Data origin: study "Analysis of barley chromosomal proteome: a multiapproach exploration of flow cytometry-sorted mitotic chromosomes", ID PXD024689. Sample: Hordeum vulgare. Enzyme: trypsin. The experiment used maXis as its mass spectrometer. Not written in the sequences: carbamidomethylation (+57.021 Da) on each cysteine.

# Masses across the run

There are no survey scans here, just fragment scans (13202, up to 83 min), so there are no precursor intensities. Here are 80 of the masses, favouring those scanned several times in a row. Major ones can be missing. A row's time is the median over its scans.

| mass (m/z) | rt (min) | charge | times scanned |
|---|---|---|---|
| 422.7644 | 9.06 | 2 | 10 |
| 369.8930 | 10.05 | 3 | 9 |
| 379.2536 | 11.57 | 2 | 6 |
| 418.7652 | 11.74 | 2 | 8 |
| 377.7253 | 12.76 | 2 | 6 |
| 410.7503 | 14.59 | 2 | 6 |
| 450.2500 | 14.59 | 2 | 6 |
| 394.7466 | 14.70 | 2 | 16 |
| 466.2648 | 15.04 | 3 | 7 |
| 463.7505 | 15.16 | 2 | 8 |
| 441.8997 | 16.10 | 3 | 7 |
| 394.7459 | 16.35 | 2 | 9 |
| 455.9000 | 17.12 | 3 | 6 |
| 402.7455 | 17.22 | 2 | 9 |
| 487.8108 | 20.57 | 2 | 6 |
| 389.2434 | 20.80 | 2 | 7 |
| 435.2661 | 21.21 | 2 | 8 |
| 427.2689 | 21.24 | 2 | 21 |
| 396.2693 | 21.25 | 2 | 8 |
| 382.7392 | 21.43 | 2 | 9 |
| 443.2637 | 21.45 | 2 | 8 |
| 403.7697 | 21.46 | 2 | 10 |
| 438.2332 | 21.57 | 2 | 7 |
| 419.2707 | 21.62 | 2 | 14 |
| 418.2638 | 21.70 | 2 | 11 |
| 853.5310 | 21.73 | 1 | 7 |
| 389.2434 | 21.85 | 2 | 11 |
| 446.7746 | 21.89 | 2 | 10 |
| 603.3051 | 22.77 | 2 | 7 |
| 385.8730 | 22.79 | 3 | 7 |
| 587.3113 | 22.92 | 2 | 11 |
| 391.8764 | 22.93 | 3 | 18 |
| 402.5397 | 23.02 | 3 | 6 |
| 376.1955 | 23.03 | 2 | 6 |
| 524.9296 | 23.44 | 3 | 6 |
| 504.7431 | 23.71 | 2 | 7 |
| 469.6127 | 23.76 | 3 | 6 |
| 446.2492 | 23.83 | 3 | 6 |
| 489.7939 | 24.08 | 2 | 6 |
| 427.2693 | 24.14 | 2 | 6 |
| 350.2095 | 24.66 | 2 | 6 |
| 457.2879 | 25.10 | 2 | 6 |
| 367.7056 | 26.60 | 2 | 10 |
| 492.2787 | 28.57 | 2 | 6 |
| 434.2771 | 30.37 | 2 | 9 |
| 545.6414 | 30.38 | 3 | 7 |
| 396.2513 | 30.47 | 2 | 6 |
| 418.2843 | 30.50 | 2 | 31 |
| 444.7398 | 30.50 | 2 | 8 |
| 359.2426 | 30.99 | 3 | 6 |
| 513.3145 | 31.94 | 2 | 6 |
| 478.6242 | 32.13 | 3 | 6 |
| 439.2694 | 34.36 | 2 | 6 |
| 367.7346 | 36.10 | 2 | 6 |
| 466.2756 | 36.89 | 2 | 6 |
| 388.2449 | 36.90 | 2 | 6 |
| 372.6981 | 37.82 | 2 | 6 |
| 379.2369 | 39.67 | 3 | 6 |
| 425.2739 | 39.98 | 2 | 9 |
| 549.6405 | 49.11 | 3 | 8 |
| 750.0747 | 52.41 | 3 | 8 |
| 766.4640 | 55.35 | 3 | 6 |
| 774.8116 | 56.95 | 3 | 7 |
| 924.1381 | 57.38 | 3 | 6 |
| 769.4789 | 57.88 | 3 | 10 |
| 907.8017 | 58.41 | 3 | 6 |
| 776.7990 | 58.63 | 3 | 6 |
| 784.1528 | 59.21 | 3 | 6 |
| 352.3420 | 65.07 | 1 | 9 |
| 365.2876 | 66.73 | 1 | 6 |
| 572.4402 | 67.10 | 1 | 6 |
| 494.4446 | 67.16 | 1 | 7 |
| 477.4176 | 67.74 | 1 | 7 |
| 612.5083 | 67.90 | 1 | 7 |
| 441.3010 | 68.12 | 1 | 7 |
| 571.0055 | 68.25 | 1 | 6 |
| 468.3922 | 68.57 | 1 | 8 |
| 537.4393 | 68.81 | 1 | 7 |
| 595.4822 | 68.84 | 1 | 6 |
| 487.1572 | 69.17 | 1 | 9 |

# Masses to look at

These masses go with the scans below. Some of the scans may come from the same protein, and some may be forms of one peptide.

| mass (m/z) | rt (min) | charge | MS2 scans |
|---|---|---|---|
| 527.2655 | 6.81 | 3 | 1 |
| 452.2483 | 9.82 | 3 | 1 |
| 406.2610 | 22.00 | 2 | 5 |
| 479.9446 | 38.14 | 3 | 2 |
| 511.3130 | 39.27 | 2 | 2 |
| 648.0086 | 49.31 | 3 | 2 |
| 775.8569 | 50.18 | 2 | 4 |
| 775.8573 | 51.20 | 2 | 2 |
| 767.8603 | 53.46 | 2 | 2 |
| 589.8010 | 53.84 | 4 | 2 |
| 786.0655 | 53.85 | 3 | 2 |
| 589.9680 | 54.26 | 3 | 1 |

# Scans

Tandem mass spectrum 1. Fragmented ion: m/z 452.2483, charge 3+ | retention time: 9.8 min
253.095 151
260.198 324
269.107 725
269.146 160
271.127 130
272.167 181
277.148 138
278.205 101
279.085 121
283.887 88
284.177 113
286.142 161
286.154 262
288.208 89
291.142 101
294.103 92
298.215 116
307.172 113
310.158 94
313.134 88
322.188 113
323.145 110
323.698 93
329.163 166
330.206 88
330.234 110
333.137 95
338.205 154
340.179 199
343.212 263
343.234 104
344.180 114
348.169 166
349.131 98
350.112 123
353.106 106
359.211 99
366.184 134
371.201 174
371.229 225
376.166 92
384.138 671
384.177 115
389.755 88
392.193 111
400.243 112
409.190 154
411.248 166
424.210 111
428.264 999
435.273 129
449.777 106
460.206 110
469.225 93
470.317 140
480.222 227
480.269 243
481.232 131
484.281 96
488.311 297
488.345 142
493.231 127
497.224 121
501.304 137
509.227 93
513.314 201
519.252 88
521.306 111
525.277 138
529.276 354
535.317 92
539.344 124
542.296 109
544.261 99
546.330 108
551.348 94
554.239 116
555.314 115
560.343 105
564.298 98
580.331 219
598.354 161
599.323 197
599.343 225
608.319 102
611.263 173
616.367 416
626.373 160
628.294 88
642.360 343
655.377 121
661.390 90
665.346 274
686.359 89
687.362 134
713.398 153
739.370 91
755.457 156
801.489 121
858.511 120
Best hit: MHDLGGKQVEIK
Match confidence: 99%
From: RRM domain-containing protein (LOC123413593, A0A8I6YGZ0)
Annotation:
* 260.198 = y2
* 488.311 = y4
* 616.367 = y5
* 801.489 = y7
* 858.511 = y8
* 269.107 = b2
* 384.138 = b3
* 497.224 = b4
* 554.239 = b5
* 611.263 = b6
* 739.370 = b7
* 371.229 = y3-H2O
* 598.354 = y5-H2O
* 599.343 = y5-NH3
* 469.225 = a4
* 286.142 = int(DLG)

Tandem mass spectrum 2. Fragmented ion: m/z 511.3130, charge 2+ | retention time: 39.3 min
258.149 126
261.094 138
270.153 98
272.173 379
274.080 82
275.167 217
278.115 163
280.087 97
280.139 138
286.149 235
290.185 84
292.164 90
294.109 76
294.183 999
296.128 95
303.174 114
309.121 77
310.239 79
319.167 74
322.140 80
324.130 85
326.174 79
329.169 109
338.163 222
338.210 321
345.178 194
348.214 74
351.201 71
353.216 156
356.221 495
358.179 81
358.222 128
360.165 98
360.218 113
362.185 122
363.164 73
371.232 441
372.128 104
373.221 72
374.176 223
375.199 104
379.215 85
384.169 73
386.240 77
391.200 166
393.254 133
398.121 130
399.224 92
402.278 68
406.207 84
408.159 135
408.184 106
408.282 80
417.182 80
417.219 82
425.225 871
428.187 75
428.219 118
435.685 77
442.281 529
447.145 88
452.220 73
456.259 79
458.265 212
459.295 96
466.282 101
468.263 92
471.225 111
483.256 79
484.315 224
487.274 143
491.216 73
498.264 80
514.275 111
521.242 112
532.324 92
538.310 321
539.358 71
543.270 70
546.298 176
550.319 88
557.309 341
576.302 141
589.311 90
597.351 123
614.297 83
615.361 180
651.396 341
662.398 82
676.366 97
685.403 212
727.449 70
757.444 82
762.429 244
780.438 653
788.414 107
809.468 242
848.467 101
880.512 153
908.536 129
Best hit: LKELIMFK
Match confidence: 99%
From: Predicted protein (F2E8L4)
Annotation:
* 294.183 = y2
* 425.225 = y3
* 538.310 = y4
* 651.396 = y5
* 780.438 = y6
* 908.536 = y7
* 371.232 = b3
* 484.315 = b4
* 762.429 = y6-H2O
* 338.210 = int(ELI-H2O)
* 356.221 = int(ELI)

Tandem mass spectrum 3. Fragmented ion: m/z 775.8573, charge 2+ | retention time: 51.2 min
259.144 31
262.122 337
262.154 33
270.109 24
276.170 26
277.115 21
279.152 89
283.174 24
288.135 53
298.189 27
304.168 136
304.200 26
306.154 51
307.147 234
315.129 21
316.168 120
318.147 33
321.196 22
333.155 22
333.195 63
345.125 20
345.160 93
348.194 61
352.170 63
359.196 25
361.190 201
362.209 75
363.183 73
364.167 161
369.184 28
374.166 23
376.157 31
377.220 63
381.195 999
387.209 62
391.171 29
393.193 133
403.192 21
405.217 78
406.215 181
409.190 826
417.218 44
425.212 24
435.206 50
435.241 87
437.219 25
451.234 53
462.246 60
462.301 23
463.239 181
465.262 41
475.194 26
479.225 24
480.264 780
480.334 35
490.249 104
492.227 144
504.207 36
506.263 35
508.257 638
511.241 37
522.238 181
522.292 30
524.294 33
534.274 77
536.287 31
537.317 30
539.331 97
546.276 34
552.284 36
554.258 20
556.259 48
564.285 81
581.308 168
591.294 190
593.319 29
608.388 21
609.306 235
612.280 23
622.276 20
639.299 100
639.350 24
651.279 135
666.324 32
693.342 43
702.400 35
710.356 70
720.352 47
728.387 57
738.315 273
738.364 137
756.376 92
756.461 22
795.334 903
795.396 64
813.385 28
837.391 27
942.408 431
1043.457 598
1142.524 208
Best hit: GFGFVTFGSEESMR
Match confidence: 99%
From: a variant or close relative of RRM domain-containing protein (LOC123413593, A0A8I6YGZ0)
Annotation:
* 393.193 = y3
* 522.238 = y4
* 651.279 = y5
* 738.315 = y6
* 795.334 = y7
* 942.408 = y8
* 1043.457 = y9
* 1142.524 = y10
* 262.122 = b3
* 409.190 = b4
* 508.257 = b5
* 609.306 = b6
* 756.376 = b7
* 813.385 = b8
* 490.249 = b5-H2O
* 591.294 = b6-H2O
* 738.364 = b7-H2O
* 795.396 = b8-H2O
* 381.195 = a4
* 480.264 = a5
* 581.308 = a6
* 304.168 = int(GFV)
* 348.194 = int(FVT)
* 352.170 = int(FGF)
* 405.217 = int(GFVT)
* 451.234 = int(FGFV)

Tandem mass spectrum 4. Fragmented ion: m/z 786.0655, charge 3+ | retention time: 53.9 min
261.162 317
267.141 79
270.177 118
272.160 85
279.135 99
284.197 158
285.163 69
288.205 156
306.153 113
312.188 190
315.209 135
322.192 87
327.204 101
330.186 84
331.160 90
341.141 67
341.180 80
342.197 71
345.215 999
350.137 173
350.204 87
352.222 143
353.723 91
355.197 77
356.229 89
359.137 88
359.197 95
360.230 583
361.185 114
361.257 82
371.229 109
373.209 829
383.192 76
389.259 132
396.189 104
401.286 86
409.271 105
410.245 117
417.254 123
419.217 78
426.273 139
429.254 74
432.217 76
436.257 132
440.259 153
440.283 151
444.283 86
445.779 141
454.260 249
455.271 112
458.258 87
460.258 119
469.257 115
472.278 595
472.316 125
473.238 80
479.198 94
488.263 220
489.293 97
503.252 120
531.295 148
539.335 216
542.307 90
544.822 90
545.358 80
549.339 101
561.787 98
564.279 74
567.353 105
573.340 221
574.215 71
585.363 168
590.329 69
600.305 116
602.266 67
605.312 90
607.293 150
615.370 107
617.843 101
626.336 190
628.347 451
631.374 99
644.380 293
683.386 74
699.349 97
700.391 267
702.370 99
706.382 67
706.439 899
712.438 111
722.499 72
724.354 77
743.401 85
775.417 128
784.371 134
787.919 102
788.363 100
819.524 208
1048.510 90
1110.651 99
Best hit: IFVGGVAWETTEESFSKHFGK
Match confidence: 90%
From: a variant or close relative of RRM domain-containing protein (LOC123413593, A0A8I6YGZ0)
Annotation:
* 488.263 = y4
* 469.257 = y8++
* 699.349 = y12++
* 1048.510 = y19++
* 261.162 = b2
* 360.230 = b3
* 417.254 = b4
* 573.340 = b6
* 644.380 = b7
* 389.259 = a4

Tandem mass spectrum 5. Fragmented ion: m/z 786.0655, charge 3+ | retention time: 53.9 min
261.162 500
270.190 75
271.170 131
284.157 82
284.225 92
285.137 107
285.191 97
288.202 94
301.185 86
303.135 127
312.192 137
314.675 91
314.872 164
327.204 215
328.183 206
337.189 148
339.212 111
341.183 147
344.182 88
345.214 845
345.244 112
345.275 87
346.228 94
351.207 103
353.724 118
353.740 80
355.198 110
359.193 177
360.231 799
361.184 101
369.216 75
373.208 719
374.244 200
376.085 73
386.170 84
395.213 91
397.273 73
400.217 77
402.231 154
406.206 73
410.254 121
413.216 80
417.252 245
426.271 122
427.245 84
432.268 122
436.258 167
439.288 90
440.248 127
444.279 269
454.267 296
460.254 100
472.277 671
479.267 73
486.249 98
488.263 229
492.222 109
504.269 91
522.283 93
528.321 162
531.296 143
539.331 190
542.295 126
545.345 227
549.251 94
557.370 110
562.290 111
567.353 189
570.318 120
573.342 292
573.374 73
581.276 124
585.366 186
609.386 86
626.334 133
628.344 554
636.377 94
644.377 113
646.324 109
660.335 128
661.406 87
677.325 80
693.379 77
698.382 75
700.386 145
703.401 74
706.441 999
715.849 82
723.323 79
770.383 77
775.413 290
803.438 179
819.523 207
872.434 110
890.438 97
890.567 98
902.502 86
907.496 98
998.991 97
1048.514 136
The same precursor as scan 4 and at about the same time. The peaks in common include scan 4's b2, b3, b4, b6, b7, y4 and y19++.
Best hit: IFVGGVAWETTEESFSKHFGK
Match confidence: 90%
From: a variant or close relative of RRM domain-containing protein (LOC123413593, A0A8I6YGZ0)
Annotation:
* 351.207 = y3
* 488.263 = y4
* 703.401 = y6
* 998.991 = y18++
* 1048.514 = y19++
* 261.162 = b2
* 360.231 = b3
* 417.252 = b4
* 573.342 = b6
* 644.377 = b7
* 460.254 = y8-H2O++
* 545.345 = a6

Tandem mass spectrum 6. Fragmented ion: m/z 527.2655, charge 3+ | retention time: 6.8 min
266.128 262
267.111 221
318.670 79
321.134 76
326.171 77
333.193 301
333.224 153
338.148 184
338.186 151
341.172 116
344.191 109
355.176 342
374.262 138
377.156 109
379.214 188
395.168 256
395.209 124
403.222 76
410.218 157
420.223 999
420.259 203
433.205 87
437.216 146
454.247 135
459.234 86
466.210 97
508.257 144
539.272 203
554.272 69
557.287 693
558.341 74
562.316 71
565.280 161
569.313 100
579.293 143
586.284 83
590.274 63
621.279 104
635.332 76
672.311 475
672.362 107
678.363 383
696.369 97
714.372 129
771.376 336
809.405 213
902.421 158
Best hit: VAEHQIMVDHSTGR
Match confidence: 99%
From: RRM domain-containing protein (LOC123413593, A0A8I6YGZ0)
Annotation:
* 333.193 = y3
* 420.223 = y4
* 557.287 = y5
* 672.311 = y6
* 771.376 = y7
* 902.421 = y8
* 508.257 = y9++
* 437.216 = b4
* 565.280 = b5
* 678.363 = b6
* 809.405 = b7
* 539.272 = y5-H2O
* 266.128 = int(HQ)
* 267.111 = int(EH)
* 338.148 = int(AEH)
* 379.214 = int(HQI)
* 395.168 = int(EHQ)
* 459.234 = int(IMVD)
* 466.210 = int(AEHQ)

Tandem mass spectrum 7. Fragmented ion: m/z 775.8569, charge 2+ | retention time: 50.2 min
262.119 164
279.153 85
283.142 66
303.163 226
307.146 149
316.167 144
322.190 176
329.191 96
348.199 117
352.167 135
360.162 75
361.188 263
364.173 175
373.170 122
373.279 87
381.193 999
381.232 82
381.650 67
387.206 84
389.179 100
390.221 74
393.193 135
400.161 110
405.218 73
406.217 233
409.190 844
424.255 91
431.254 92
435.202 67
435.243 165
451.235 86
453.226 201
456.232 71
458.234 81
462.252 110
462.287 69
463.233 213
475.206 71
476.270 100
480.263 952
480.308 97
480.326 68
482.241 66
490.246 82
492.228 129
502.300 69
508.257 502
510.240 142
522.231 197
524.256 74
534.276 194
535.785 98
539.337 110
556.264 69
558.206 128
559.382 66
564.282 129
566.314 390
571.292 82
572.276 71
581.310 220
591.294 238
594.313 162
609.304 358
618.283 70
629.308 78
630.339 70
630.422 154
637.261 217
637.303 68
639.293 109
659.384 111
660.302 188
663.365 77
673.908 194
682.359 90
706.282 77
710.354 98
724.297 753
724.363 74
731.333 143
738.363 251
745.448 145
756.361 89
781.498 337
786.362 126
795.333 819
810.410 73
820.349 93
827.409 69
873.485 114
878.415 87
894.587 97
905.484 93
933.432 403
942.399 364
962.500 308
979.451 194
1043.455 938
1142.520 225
Best hit: GFGFVTFASDEAM(+15.99)R
Match confidence: 99%
From: a variant or close relative of RRM domain-containing protein (LOC123413593, A0A8I6YGZ0)
Annotation:
* 393.193 = y3
* 522.231 = y4
* 637.261 = y5
* 724.297 = y6
* 795.333 = y7
* 942.399 = y8
* 1043.455 = y9
* 1142.520 = y10
* 262.119 = b3
* 409.190 = b4
* 508.257 = b5
* 609.304 = b6
* 827.409 = b8
* 329.191 = y3-CH4SO
* 458.234 = y4-CH4SO
* 706.282 = y6-H2O
* 731.333 = y7-CH4SO
* 979.451 = y9-CH4SO
* 490.246 = b5-H2O
* 591.294 = b6-H2O
* 738.363 = b7-H2O
* 381.193 = a4
* 480.263 = a5
* 581.310 = a6
* 352.167 = int(FGF)
* 405.218 = int(GFVT)
* 451.235 = int(FGFV)

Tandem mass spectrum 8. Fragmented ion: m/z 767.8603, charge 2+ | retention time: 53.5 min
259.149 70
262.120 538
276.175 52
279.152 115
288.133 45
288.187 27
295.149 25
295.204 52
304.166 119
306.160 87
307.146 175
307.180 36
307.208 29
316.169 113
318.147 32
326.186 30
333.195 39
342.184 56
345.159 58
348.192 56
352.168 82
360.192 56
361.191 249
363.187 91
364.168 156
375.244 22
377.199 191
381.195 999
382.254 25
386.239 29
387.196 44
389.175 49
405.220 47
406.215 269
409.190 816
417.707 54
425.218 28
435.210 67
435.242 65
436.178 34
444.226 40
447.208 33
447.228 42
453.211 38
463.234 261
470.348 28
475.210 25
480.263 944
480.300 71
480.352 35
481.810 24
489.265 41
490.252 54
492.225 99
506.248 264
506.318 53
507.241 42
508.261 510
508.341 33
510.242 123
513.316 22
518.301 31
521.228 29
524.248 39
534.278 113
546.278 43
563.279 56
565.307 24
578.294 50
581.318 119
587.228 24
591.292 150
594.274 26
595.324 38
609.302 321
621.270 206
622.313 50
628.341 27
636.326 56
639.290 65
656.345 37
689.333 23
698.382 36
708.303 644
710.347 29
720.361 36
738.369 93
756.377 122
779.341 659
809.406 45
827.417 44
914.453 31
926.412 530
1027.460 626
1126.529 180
Against scan 7, the neutral mass is about 15.99 Da lighter. The peaks in common include that scan's b3, b4, b5, b6 and b8. Shifted by that mass: that scan's y3 to 377.199, y4 to 506.248, y5 to 621.270, y6 to 708.303, y7 to 779.341.
Best hit: GFGFVTFASDEAMR
Match confidence: 99%
From: a variant or close relative of RRM domain-containing protein (LOC123413593, A0A8I6YGZ0)
Annotation:
* 306.160 = y2
* 377.199 = y3
* 506.248 = y4
* 621.270 = y5
* 708.303 = y6
* 779.341 = y7
* 926.412 = y8
* 1027.460 = y9
* 1126.529 = y10
* 262.120 = b3
* 409.190 = b4
* 508.261 = b5
* 609.302 = b6
* 756.377 = b7
* 827.417 = b8
* 914.453 = b9
* 490.252 = b5-H2O
* 591.292 = b6-H2O
* 738.369 = b7-H2O
* 809.406 = b8-H2O
* 381.195 = a4
* 480.263 = a5
* 304.166 = int(GFV)
* 348.192 = int(FVT)
* 352.168 = int(FGF)

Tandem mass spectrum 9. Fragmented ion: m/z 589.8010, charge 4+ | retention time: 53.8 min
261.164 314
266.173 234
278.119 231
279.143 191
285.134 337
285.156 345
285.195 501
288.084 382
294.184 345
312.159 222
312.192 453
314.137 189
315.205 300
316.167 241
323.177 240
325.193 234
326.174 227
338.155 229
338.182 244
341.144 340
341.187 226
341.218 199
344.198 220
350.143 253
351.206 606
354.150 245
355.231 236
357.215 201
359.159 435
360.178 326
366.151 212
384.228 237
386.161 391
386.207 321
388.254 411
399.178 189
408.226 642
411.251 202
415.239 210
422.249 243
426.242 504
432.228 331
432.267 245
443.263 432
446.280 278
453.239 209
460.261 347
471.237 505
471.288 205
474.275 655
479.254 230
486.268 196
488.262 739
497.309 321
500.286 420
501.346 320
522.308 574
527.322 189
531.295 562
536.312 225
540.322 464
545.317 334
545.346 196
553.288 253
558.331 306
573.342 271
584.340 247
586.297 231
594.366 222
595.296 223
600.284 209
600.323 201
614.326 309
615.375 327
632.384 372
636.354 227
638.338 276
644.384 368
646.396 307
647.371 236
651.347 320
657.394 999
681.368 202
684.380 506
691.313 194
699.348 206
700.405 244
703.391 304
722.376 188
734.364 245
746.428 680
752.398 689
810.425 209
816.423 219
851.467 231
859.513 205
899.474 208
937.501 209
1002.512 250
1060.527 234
The same neutral mass as scan 4, at another charge and at about the same time. The peaks in common include scan 4's b2, b6, b7, y4 and y12++.
Best hit: IFVGGVAWETTEESFSKHFGK
Match confidence: 90%
From: a variant or close relative of RRM domain-containing protein (LOC123413593, A0A8I6YGZ0)
Annotation:
* 351.206 = y3
* 488.262 = y4
* 703.391 = y6
* 937.501 = y8
* 699.348 = y12++
* 595.296 = y15+++
* 261.164 = b2
* 474.275 = b5
* 573.342 = b6
* 644.384 = b7
* 1060.527 = b10
* 471.237 = y4-NH3
* 446.280 = a5
* 545.346 = a6

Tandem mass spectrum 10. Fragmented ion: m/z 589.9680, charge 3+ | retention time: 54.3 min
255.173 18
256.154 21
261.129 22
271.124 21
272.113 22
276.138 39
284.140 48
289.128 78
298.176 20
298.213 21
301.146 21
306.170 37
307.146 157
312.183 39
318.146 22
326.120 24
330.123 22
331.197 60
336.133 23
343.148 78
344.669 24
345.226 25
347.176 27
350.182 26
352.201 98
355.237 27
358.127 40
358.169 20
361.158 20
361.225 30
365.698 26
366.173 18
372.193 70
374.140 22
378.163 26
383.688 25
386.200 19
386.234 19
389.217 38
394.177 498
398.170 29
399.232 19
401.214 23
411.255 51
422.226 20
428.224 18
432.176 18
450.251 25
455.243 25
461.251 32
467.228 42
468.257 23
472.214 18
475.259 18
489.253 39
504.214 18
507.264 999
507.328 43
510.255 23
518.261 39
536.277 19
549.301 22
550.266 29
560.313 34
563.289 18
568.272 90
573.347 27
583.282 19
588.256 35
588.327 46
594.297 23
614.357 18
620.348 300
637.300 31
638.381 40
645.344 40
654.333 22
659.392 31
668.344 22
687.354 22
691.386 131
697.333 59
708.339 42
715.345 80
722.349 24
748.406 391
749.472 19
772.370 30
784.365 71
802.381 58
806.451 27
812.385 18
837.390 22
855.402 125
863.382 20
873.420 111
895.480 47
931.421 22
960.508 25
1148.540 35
Best hit: TLHDTFSAFGAILSCK
Match confidence: 99%
From: Polyadenylate-binding protein (F2CTY9)
Annotation:
* 307.146 = y2
* 394.177 = y3
* 507.264 = y4
* 620.348 = y5
* 691.386 = y6
* 748.406 = y7
* 895.480 = y8
* 352.201 = b3
* 467.228 = b4
* 568.272 = b5
* 715.345 = b6
* 802.381 = b7
* 873.420 = b8
* 1148.540 = b11
* 489.253 = y4-H2O
* 365.698 = y7-H2O++
* 550.266 = b5-H2O
* 697.333 = b6-H2O
* 784.365 = b7-H2O
* 855.402 = b8-H2O
* 687.354 = a6
* 276.138 = int(AFG)
* 298.213 = int(AIL)
* 343.148 = int(LSC-H2O)
* 347.176 = int(AFGA)
* 355.237 = int(GAIL)
* 361.158 = int(LSC)

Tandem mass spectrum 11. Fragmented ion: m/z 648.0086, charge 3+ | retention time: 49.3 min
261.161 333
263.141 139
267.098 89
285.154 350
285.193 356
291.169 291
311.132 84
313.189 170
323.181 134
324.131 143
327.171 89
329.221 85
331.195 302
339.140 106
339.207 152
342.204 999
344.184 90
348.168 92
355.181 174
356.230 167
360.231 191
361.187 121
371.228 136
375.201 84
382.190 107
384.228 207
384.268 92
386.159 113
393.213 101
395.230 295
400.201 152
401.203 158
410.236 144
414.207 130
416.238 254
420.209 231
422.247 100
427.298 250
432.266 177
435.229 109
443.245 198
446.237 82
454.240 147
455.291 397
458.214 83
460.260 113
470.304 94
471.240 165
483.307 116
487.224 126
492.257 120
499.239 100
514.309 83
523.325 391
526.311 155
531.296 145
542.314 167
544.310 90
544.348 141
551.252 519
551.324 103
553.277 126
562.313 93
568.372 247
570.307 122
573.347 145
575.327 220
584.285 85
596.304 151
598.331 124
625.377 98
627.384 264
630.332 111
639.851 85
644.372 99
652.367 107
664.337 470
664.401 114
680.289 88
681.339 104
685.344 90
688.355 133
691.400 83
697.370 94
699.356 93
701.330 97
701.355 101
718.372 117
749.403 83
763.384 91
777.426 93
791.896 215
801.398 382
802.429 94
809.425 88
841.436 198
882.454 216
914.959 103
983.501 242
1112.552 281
Best hit: IFVGGVAWETTEEKFTK
Match confidence: 99%
From: RRM domain-containing protein (LOC123413593, A0A8I6YGZ0)
Annotation:
* 395.230 = y3
* 523.325 = y4
* 652.367 = y5
* 882.454 = y7
* 983.501 = y8
* 492.257 = y8++
* 1112.552 = y9
* 685.344 = y11++
* 763.384 = y13++
* 791.896 = y14++
* 841.436 = y15++
* 914.959 = y16++
* 261.161 = b2
* 360.231 = b3
* 573.347 = b6
* 644.372 = b7

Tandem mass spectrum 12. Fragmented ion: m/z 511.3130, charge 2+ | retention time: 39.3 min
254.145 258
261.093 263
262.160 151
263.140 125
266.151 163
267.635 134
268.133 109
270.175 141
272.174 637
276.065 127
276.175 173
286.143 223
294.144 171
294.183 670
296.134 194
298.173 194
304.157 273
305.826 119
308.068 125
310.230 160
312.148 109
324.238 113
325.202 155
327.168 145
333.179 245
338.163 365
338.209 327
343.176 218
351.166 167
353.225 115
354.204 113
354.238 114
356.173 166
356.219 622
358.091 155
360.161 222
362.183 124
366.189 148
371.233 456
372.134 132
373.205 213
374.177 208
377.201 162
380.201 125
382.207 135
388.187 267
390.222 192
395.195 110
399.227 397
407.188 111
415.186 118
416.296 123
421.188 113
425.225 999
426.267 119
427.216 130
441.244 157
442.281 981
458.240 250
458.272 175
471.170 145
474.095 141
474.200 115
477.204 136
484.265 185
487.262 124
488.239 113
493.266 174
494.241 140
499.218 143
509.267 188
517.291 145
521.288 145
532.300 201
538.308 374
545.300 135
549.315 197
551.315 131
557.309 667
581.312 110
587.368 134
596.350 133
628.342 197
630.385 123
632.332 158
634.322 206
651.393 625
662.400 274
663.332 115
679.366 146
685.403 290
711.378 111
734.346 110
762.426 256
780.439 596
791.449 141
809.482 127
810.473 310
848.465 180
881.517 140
Same precursor as scan 2 and at about the same time. The peaks in common include that scan's b3, y2, y3, y4, y5 and y6.
Best hit: LKELIMFK
Match confidence: 98%
From: Predicted protein (F2E8L4)
Annotation:
* 294.183 = y2
* 425.225 = y3
* 538.308 = y4
* 651.393 = y5
* 780.439 = y6
* 371.233 = b3
* 762.426 = y6-H2O
* 382.207 = y6-NH3++
* 354.204 = b3-NH3
* 338.209 = int(ELI-H2O)
* 356.219 = int(ELI)
* 487.262 = int(ELIM)

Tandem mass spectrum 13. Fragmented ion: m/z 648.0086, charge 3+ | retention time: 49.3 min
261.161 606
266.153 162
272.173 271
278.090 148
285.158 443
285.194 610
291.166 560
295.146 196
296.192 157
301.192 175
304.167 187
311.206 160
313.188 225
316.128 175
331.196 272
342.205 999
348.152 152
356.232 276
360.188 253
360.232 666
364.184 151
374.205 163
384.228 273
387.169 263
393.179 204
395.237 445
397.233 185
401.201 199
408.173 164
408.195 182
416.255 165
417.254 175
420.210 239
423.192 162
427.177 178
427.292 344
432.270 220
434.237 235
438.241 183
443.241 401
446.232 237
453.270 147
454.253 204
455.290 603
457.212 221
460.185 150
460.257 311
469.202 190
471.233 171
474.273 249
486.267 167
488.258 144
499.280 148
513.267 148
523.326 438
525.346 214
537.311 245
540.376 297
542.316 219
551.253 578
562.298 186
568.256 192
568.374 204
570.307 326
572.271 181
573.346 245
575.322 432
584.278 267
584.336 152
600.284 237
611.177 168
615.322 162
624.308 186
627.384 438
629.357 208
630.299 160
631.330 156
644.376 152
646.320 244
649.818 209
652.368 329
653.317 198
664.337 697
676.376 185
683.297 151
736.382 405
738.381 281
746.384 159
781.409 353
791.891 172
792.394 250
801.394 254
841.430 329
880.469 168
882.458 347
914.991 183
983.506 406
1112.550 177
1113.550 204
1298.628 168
Same precursor as scan 11 and at about the same time. Recurring here: that scan's b7, y4, y5, y7, y8, y9, y14++ and y15++.
Best hit: IFVGGVAWETTEEKFTK
Match confidence: 99%
From: RRM domain-containing protein (LOC123413593, A0A8I6YGZ0)
Annotation:
* 523.326 = y4
* 652.368 = y5
* 781.409 = y6
* 882.458 = y7
* 983.506 = y8
* 1112.550 = y9
* 1298.628 = y10
* 649.818 = y10++
* 791.891 = y14++
* 841.430 = y15++
* 261.161 = b2
* 360.232 = b3
* 417.254 = b4
* 474.273 = b5
* 573.346 = b6
* 644.376 = b7
* 792.394 = y14++ M+1
* 1113.550 = y9 M+1

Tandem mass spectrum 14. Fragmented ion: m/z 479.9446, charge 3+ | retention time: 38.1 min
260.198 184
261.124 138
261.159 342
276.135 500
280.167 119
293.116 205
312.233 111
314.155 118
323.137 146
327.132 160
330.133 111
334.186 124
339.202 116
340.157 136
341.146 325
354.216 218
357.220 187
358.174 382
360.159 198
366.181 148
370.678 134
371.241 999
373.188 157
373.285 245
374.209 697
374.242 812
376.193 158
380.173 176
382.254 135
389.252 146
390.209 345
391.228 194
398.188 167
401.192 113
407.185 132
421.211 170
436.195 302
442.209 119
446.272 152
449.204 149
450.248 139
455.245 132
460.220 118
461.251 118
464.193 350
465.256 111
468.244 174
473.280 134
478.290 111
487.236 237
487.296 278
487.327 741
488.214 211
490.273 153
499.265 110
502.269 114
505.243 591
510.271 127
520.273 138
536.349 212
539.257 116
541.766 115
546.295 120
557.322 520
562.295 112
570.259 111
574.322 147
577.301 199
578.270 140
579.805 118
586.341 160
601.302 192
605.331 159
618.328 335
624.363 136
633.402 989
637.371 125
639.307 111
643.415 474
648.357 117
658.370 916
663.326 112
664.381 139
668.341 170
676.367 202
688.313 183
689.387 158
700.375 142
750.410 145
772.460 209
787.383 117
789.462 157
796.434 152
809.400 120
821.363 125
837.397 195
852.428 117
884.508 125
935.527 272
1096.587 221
Best hit: no reliable match

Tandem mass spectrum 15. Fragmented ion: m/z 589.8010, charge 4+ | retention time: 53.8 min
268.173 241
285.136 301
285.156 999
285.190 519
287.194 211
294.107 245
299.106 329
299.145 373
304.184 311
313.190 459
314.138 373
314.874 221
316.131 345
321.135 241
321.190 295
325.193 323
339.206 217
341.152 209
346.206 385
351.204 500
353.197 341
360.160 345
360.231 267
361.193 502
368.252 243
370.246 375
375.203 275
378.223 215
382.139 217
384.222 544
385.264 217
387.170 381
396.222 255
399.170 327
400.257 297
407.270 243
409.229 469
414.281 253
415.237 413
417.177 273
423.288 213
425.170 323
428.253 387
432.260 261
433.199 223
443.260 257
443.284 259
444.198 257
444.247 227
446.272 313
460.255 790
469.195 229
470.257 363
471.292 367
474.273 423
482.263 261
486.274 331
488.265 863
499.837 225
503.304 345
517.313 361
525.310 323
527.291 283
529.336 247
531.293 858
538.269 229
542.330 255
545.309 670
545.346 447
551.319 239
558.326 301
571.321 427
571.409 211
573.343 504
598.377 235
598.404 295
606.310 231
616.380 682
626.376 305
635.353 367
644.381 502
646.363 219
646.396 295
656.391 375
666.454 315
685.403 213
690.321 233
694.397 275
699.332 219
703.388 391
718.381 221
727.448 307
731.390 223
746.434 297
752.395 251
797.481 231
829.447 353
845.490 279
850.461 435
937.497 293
The same precursor as scan 9 and at about the same time. Shared peaks include that scan's b5, b6, b7, y3, y4, y6 and y8.
Best hit: IFVGGVAWETTEESFSKHFGK
Match confidence: 90%
From: a variant or close relative of RRM domain-containing protein (LOC123413593, A0A8I6YGZ0)
Annotation:
* 351.204 = y3
* 488.265 = y4
* 703.388 = y6
* 850.461 = y7
* 937.497 = y8
* 360.231 = b3
* 474.273 = b5
* 573.343 = b6
* 644.381 = b7
* 626.376 = b7-H2O
* 545.346 = a6
* 616.380 = a7

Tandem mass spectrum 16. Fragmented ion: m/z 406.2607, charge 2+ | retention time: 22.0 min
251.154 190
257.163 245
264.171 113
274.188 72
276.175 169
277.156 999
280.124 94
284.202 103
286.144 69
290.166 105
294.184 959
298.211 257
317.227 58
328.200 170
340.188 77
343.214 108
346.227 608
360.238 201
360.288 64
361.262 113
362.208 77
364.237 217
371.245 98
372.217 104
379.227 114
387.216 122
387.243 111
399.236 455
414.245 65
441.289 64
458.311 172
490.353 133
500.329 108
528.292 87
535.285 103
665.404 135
Best hit: not identified

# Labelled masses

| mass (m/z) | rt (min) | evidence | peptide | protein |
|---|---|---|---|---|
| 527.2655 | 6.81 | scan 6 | VAEHQIMVDHSTGR | RRM domain-containing protein (A0A8I6YGZ0) |
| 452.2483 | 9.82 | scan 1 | MHDLGGKQVEIK | RRM domain-containing protein (A0A8I6YGZ0) |
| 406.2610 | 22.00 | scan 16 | no label | - |
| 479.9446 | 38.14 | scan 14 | no label | - |
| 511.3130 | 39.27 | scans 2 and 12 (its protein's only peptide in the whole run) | LKELIMFK | Predicted protein (F2E8L4) (rests on one peptide) |
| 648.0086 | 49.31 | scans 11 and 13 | IFVGGVAWETTEEKFTK | RRM domain-containing protein (A0A8I6YGZ0) |
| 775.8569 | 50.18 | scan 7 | GFGFVTFASDEAM(+15.99)R | a variant or close relative of RRM domain-containing protein (A0A8I6YGZ0) |
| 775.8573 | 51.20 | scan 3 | GFGFVTFGSEESMR | a variant or close relative of RRM domain-containing protein (A0A8I6YGZ0) |
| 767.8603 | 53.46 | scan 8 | GFGFVTFASDEAMR | a variant or close relative of RRM domain-containing protein (A0A8I6YGZ0) |
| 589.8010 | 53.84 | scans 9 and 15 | IFVGGVAWETTEESFSKHFGK | a variant or close relative of RRM domain-containing protein (A0A8I6YGZ0) |
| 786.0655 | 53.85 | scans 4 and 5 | IFVGGVAWETTEESFSKHFGK | a variant or close relative of RRM domain-containing protein (A0A8I6YGZ0) |
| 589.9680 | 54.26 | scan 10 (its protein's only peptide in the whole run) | TLHDTFSAFGAILSCK | Polyadenylate-binding protein (F2CTY9) (rests on one peptide) |

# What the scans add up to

- Scans 1, 3, 4, 5, 6, 7, 8, 9, 11, 13 and 15: 6 peptides of RRM domain-containing protein (LOC123413593, A0A8I6YGZ0) or of its close relatives.